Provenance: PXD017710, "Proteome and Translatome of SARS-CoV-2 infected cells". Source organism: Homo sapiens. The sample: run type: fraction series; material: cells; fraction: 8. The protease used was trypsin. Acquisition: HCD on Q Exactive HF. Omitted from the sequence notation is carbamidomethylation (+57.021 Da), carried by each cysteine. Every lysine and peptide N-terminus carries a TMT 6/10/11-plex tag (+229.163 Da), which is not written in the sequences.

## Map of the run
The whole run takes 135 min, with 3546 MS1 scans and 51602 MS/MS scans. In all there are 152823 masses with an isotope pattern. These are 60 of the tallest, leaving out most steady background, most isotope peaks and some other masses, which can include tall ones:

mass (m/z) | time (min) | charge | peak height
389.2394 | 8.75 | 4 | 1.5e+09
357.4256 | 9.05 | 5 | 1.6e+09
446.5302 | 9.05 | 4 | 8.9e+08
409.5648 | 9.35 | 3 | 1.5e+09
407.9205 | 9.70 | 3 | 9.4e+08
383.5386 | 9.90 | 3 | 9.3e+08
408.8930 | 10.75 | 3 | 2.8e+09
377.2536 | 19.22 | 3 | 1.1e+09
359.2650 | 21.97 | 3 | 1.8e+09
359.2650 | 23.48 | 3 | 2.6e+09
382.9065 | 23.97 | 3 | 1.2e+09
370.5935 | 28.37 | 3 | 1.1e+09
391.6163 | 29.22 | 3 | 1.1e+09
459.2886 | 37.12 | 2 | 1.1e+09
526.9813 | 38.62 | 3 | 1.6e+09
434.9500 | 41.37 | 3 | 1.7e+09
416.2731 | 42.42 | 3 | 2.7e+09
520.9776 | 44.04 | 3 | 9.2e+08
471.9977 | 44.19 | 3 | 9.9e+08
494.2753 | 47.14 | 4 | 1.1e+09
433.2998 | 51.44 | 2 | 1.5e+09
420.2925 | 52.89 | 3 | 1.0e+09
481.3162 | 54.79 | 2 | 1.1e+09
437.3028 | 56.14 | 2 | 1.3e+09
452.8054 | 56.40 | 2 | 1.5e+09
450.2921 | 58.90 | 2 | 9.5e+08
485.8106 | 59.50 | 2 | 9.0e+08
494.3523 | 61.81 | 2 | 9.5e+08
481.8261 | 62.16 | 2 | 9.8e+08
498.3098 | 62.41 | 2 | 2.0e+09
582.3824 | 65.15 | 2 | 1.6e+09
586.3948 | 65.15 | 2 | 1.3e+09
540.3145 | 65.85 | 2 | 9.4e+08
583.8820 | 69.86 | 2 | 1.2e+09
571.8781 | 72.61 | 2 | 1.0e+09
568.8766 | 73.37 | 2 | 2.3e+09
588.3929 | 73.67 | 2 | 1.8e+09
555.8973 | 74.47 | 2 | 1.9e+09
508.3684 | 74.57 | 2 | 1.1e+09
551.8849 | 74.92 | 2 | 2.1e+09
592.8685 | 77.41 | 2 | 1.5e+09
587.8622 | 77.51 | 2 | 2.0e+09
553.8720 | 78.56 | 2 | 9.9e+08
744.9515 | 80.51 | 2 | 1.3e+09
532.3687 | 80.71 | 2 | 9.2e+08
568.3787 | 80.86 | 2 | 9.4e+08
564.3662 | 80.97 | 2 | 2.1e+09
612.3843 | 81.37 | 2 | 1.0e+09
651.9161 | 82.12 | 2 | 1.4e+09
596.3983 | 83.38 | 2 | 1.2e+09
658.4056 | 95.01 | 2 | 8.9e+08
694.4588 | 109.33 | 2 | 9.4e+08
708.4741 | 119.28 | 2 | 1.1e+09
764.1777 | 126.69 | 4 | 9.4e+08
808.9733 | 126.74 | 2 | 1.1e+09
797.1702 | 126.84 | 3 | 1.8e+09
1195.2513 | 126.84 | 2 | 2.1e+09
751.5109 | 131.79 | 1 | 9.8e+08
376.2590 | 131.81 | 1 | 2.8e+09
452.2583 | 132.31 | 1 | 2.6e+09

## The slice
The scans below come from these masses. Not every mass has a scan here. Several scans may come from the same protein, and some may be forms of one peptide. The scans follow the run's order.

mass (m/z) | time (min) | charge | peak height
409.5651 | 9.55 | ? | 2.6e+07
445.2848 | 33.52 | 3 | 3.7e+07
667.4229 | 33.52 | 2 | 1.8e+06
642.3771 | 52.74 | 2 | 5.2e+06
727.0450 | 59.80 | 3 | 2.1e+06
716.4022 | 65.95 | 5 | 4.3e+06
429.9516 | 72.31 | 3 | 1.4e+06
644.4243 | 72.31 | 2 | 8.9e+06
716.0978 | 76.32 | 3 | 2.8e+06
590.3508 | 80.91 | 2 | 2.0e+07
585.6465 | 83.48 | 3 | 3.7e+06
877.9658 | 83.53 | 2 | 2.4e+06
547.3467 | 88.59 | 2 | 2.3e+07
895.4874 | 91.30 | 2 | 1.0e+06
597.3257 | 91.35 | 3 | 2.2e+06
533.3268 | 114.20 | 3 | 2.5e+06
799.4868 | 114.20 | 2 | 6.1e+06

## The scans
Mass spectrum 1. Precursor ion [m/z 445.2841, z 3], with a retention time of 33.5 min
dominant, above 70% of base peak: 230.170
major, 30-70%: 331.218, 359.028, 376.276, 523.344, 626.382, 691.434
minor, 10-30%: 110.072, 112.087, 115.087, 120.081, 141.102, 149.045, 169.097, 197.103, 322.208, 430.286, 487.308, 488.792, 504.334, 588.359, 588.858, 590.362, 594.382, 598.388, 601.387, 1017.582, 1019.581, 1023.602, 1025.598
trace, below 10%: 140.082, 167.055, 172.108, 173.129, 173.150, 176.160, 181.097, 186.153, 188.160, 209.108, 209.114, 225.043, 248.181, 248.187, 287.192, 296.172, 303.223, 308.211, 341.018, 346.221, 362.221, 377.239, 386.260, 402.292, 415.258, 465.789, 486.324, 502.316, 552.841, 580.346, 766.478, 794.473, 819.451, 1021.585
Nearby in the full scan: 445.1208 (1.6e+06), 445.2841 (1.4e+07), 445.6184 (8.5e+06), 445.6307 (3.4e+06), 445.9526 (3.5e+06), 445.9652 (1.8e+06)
Peak labels: imm(R-NH3) at 112.087, imm(F) at 120.081, cleaved tag at 230.170, a(1) at 303.223, b(4)++ at 322.208, b(1) at 331.218, y(4)++ at 346.221, b(5)-NH3++ at 362.221, y(1) at 376.276, a(2) at 402.292, b(2) at 430.286, b(3) at 487.308, y(7)++ at 502.316, y(2) at 523.344, y(3) at 594.382, b(4)-NH3 at 626.382, y(4) at 691.434, b(6)-NH3 at 794.473
Best hit: TVGRPAFK (0.99)

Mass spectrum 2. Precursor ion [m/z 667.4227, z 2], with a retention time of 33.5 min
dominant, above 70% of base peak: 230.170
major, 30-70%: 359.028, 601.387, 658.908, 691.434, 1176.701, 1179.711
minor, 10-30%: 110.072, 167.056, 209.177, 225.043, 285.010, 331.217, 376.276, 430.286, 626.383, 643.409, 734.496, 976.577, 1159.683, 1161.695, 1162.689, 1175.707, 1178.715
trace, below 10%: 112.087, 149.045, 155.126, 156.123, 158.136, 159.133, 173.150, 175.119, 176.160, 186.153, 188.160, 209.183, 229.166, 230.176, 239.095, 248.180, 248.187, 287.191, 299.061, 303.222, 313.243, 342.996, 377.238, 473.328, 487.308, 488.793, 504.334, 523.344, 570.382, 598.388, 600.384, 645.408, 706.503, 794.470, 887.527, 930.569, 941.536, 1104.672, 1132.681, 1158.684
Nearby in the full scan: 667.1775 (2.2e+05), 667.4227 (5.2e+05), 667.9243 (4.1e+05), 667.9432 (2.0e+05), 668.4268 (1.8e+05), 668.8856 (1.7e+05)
Same neutral mass as scan 1, in a different charge state and at about the same time. Shared peaks include that scan's b(1), b(2), b(3), y(1), y(2) and y(4).
Peak labels: imm(R-NH3) at 112.087, cleaved tag at 230.170, a(1) at 303.222, b(1) at 331.217, y(1) at 376.276, b(2) at 430.286, b(3) at 487.308, y(2) at 523.344, b(4)-NH3 at 626.383, b(4) at 643.409, parent-NH3++ at 658.908, y(4) at 691.434, b(6)-NH3 at 794.470, y(6)-NH3 at 887.527, b(7)-NH3 at 941.536
Best hit: TVGRPAFK (0.99)

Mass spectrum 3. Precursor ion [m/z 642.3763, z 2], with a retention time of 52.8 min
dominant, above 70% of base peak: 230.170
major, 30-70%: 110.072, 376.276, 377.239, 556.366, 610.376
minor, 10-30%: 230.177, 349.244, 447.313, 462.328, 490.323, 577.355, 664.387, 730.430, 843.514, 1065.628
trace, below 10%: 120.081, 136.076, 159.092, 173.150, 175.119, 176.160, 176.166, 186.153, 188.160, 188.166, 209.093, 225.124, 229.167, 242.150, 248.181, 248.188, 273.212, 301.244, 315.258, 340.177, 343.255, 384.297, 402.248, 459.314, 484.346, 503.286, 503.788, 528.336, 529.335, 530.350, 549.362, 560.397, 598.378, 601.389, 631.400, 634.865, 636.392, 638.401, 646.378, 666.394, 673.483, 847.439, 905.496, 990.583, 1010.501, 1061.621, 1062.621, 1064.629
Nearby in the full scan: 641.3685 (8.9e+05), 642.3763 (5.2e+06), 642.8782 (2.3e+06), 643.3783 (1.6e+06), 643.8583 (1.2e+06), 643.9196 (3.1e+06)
Peak labels: imm(F) at 120.081, cleaved tag at 230.170, a(1) at 349.244, y(1) at 376.276, b(1) at 377.239, y(2)-CH4SO at 459.314, a(2) at 462.328, b(2) at 490.323, a(3) at 549.362, y(3)-CH4SO at 556.366, b(3) at 577.355, parent-CH4SO++ at 610.376, a(4) at 636.392, b(4)-H2O at 646.378, b(4) at 664.387, y(5)-CH4SO at 730.430, y(6)-CH4SO at 843.514
Best hit: FISSPM(+15.99)K (0.95)

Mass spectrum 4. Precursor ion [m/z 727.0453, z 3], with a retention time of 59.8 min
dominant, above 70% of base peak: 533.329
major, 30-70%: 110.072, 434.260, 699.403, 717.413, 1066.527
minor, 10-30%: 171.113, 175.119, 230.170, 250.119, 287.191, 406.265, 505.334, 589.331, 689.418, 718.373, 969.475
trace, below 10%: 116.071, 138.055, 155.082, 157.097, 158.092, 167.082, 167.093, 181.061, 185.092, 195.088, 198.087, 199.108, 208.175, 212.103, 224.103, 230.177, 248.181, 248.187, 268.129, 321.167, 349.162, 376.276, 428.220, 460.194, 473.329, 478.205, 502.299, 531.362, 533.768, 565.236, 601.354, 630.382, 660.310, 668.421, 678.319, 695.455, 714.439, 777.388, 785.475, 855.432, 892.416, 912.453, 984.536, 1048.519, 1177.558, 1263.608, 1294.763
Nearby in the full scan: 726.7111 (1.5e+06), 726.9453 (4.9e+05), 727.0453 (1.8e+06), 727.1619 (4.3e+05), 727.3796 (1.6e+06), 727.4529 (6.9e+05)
Peak labels: no ion series assigned
Best hit: unknown

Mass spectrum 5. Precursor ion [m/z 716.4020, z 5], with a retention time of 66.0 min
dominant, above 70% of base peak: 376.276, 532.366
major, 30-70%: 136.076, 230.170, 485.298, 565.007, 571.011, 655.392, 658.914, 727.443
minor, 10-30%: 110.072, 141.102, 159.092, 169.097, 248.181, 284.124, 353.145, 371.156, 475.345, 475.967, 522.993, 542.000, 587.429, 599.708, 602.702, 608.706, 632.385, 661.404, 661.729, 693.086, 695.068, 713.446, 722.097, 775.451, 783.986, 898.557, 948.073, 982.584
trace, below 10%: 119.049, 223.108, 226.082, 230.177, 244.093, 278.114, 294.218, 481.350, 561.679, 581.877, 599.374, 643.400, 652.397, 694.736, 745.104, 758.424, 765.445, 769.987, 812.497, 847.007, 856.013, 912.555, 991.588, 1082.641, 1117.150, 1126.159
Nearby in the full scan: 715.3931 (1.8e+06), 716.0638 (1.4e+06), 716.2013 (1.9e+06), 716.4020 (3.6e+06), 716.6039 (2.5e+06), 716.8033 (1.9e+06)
Peak labels: imm(H) at 110.072, imm(Y) at 136.076, internal-AP-CO at 141.102, internal-AP at 169.097, internal-NE-H2O at 226.082, cleaved tag at 230.170, internal-NE at 244.093, internal-YN at 278.114, internal-PAD at 284.124, b(1)++ at 294.218, internal-SPAD at 371.156, y(1) at 376.276, y(2) at 475.345, b(10)+++ at 485.298, b(11)+++ at 522.993, y(3) at 532.366, b(12)+++ at 542.000, b(13)+++ at 571.011, b(7)++ at 581.877, b(1) at 587.429, b(14)+++ at 608.706, b(15)+++ at 632.385, y(4)-H2O at 643.400, b(9)++ at 658.914, y(4) at 661.404, b(10)++ at 727.443, y(5)-NH3 at 758.424, y(5) at 775.451, b(11)++ at 783.986, b(12)++ at 812.497, b(13)-H2O++ at 847.007, b(13)++ at 856.013, b(14)++ at 912.555, b(15)++ at 948.073, b(16)-H2O++ at 982.584, b(16)++ at 991.588, b(18)-H2O++ at 1082.641, b(19)-H2O++ at 1126.159
Best hit: KPPRPGAPGHLGSLASLSSPADSYNEGVK at M+1 (0.99)

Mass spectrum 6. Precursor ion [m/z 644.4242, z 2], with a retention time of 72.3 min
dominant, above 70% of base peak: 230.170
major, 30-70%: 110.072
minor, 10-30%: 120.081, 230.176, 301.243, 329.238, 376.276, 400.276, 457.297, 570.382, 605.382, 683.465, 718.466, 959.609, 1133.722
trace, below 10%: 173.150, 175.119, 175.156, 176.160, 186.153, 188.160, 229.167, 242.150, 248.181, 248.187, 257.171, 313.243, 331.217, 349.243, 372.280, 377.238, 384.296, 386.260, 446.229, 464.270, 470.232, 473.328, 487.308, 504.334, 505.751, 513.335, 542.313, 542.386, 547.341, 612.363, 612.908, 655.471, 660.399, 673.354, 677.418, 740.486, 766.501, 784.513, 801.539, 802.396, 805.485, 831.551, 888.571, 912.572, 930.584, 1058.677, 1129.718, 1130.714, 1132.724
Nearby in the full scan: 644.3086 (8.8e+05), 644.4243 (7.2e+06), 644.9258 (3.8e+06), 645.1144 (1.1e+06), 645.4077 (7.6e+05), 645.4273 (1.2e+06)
Peak labels: cleaved tag at 230.170, internal-AGL at 242.150, a(1) at 301.243, b(1) at 329.238, a(2) at 372.280, y(1) at 376.276, b(2) at 400.276, b(3) at 457.297, y(2)-NH3 at 487.308, y(2) at 504.334, a(4) at 542.386, b(4) at 570.382, y(3) at 605.382, a(5) at 655.471, b(5) at 683.465, y(4) at 718.466, b(6)-H2O at 766.501, b(6) at 784.513, y(5) at 831.551, y(6) at 888.571, b(7) at 912.572, y(7) at 959.609
Best hit: VAGLLTQK (0.99)
Likely co-fragmented peptide: PSQMEHAM(+15.99)ETM(+15.99)MFTFHK [z=4] - y(2) at 513.335, b(3) at 542.313, y(3) at 660.399, b(4) at 673.354, b(5) at 802.396

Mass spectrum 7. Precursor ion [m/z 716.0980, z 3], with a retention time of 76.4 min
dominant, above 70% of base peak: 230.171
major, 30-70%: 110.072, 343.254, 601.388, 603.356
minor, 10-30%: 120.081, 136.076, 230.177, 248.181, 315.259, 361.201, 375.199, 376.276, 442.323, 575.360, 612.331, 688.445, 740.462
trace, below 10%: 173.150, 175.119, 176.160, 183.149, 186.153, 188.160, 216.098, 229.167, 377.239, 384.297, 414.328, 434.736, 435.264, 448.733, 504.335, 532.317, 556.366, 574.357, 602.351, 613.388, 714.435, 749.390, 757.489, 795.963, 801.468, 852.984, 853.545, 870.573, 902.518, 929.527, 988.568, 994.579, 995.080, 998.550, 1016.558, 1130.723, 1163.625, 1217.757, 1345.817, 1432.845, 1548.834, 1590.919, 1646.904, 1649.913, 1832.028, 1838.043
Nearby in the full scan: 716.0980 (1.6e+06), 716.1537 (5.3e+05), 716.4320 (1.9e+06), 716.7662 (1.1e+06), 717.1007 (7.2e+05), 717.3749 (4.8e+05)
Peak labels: imm(F) at 120.081, cleaved tag at 230.171, a(1) at 315.259, b(1) at 343.254, y(1) at 376.276, a(2) at 414.328, b(2) at 442.323, y(2) at 504.335, b(3) at 556.366, y(3) at 601.388, b(4) at 613.388, b(5) at 714.435, y(4)-NH3 at 740.462, y(4) at 757.489, y(12)++ at 795.963, b(6) at 801.468, y(13)++ at 852.984, y(5)-NH3 at 853.545, y(5) at 870.573, y(14)++ at 902.518, b(7) at 929.527, a(8) at 988.568, b(8)-H2O at 998.550, b(8) at 1016.558, y(7) at 1130.723, b(9) at 1163.625, y(8) at 1217.757, y(9) at 1345.817, y(10) at 1432.845, y(12) at 1590.919
Best hit: LVNGTSQSFIIRPQK (0.99)

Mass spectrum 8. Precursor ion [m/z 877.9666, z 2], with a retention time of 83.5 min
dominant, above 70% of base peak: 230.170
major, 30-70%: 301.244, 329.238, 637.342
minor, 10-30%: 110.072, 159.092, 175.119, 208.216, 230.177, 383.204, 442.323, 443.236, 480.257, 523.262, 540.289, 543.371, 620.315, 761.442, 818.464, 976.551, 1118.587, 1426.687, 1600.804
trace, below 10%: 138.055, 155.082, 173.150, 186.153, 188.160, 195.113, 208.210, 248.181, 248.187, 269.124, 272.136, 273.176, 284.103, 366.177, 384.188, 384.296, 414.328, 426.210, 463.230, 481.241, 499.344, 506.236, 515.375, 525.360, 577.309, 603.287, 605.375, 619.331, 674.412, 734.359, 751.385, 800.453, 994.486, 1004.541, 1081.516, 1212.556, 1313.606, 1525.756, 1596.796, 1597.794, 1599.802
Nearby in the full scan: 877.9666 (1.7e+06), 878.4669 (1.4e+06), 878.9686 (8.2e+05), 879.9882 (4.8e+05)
Peak labels: internal-PG at 155.082, imm(W) at 159.092, y(1) at 175.119, internal-PP at 195.113, cleaved tag at 230.170, internal-PGN at 269.124, y(2)-NH3 at 272.136, a(1) at 301.244, b(1) at 329.238, internal-PPGN at 366.177, a(2) at 414.328, y(4)-NH3 at 426.210, b(2) at 442.323, y(4) at 443.236, internal-PPPGN at 463.230, a(3) at 515.375, y(5)-NH3 at 523.262, b(3)-H2O at 525.360, y(5) at 540.289, b(3) at 543.371, y(6)-NH3 at 620.315, y(6) at 637.342, b(4) at 674.412, y(7)-NH3 at 734.359, y(7) at 751.385, b(5) at 761.442, b(6)-H2O at 800.453, b(6) at 818.464, a(7) at 976.551, y(9) at 994.486, b(7) at 1004.541, y(10) at 1081.516, b(8) at 1118.587, y(11) at 1212.556, y(12) at 1313.606, y(13) at 1426.687
Best hit: VLTMSGWNPPPGNR (0.99)

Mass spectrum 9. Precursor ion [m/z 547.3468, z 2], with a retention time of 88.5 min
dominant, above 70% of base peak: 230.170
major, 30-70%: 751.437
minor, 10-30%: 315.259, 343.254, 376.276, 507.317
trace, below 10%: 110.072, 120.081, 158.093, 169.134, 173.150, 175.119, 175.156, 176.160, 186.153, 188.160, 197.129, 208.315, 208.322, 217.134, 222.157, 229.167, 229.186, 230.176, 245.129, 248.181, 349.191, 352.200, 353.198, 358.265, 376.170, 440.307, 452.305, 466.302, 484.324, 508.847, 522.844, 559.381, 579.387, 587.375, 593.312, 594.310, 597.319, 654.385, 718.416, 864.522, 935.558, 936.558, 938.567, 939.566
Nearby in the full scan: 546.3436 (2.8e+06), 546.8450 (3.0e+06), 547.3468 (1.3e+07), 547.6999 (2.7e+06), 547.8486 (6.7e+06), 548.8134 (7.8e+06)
Peak labels: no ion series assigned
Best hit: unknown

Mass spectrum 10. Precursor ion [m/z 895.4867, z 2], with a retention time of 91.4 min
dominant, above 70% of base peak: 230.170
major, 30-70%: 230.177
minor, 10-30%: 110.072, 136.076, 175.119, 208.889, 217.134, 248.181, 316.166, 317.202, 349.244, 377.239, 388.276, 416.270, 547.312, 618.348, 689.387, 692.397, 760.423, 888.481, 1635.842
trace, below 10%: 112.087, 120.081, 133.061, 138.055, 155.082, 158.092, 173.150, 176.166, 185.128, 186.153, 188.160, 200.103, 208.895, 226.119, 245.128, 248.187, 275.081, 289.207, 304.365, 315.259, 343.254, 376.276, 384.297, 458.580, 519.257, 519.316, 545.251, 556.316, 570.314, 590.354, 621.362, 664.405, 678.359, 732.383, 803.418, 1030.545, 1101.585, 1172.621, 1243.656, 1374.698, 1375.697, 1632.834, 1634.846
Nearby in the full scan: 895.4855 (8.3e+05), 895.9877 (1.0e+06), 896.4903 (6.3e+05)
Peak labels: imm(R-NH3) at 112.087, y(1)-NH3 at 158.092, y(1) at 175.119, cleaved tag at 230.170, a(1) at 289.207, b(1) at 317.202, a(2) at 388.276, b(2) at 416.270, a(3) at 519.316, y(4)-NH3 at 545.251, b(3) at 547.312, a(4) at 590.354, b(4) at 618.348, b(5) at 689.387, y(6) at 732.383, b(6) at 760.423, y(7) at 803.418, b(7) at 888.481, y(9) at 1030.545, y(10) at 1101.585, y(11) at 1172.621, y(12) at 1243.656, y(13) at 1374.698, y(13) isotope at 1375.697
Best hit: SVMAAAQVAGLNCLR (0.99)

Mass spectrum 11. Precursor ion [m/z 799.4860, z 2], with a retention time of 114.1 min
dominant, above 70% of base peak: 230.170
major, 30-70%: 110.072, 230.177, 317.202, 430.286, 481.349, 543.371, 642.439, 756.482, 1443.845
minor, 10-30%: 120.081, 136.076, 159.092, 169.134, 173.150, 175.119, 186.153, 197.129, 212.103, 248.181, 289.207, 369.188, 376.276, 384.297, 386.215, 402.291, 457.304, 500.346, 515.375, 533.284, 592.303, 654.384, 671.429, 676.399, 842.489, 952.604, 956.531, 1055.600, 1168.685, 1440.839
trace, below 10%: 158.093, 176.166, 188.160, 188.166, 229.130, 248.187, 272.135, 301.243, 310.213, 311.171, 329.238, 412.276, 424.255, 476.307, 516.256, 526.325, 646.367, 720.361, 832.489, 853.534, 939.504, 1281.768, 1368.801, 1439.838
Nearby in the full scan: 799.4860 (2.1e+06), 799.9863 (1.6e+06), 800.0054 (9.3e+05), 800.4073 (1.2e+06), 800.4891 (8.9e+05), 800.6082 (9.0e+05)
Peak labels: imm(F) at 120.081, y(1)-NH3 at 158.093, internal-PV-CO at 169.134, y(1) at 175.119, internal-PV at 197.129, internal-NP at 212.103, cleaved tag at 230.170, y(2)-NH3 at 272.135, a(1) at 289.207, internal-PVL at 310.213, internal-VNP at 311.171, b(1) at 317.202, y(3)-NH3 at 369.188, y(3) at 386.215, a(2) at 402.291, b(2)-H2O at 412.276, internal-LVNP at 424.255, b(2) at 430.286, a(3) at 515.375, y(4)-NH3 at 516.256, y(4) at 533.284, b(3) at 543.371, b(4) at 642.439, y(5) at 646.367, b(5) at 756.482, y(7) at 842.489, b(6) at 853.534, y(8)-NH3 at 939.504, b(7) at 952.604, y(8) at 956.531, y(9) at 1055.600, y(10) at 1168.685, y(11) at 1281.768
Best hit: SLLVNPVLFPNR (0.99)

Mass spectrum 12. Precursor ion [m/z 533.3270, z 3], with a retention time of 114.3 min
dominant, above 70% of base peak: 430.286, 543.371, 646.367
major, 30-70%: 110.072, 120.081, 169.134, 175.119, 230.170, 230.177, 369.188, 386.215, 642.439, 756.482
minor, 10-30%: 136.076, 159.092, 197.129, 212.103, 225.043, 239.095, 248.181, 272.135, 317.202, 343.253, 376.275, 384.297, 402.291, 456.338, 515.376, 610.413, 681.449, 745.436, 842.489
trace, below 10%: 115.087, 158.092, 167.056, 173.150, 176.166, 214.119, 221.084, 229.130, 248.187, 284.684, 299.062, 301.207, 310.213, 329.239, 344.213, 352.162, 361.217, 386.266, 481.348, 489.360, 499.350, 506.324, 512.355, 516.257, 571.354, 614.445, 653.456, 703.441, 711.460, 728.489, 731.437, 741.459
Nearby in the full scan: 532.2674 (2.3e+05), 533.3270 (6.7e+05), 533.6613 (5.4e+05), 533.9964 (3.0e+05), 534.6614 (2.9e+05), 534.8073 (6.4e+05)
Same neutral mass as scan 11, at another charge and at about the same time. Recurring here: that scan's b(2), b(3), b(4), b(5), y(1), y(3), y(5) and y(7).
Peak labels: imm(F) at 120.081, y(1)-NH3 at 158.092, internal-PV-CO at 169.134, y(1) at 175.119, internal-PV at 197.129, internal-NP at 212.103, internal-VN at 214.119, cleaved tag at 230.170, y(2)-NH3 at 272.135, internal-PVL at 310.213, b(1) at 317.202, y(3)-NH3 at 369.188, y(3) at 386.215, a(2) at 402.291, b(2) at 430.286, a(3) at 515.376, y(4)-NH3 at 516.257, b(3) at 543.371, a(4) at 614.445, b(4) at 642.439, y(5) at 646.367, a(5) at 728.489, y(6) at 745.436, b(5) at 756.482, y(7) at 842.489
Best hit: SLLVNPVLFPNR (0.99)

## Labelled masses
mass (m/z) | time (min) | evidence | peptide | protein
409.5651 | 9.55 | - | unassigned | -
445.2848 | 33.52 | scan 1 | TVGRPAFK | IGF2R
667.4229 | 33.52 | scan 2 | TVGRPAFK | IGF2R
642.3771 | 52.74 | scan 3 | FISSPM(+15.99)K | IGF2R
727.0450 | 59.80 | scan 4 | unassigned | -
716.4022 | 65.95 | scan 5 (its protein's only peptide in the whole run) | KPPRPGAPGHLGSLASLSSPADSYNEGVK at M+1 | PTK2 (rests on one peptide)
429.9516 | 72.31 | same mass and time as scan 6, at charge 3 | VAGLLTQK | IGF2R
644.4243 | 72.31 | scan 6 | VAGLLTQK | IGF2R
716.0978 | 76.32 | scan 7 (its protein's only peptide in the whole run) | LVNGTSQSFIIRPQK | PTK2 (rests on one peptide)
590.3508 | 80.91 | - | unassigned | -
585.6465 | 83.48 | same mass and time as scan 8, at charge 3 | VLTMSGWNPPPGNR | CLUH
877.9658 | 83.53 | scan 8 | VLTMSGWNPPPGNR | CLUH
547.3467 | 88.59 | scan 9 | unassigned | -
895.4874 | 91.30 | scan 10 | SVMAAAQVAGLNCLR | HSPA4L
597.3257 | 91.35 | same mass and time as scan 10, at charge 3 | SVMAAAQVAGLNCLR | HSPA4L
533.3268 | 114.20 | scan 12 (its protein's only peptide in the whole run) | SLLVNPVLFPNR | TMEM70 (rests on one peptide)
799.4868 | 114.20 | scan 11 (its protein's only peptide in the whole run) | SLLVNPVLFPNR | TMEM70 (rests on one peptide)

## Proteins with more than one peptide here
- Scans 1, 2, 3 and 6: 3 peptides of Cation-independent mannose-6-phosphate receptor (IGF2R, P11717). These scans cover residues 551-557, 1294-1301 and 2099-2106 of its 2491 residues.
- Scans 5 and 7: 2 peptides of Focal adhesion kinase 1 (PTK2, Q05397). These scans cover residues 350-364 and 875-903 of its 1052 residues.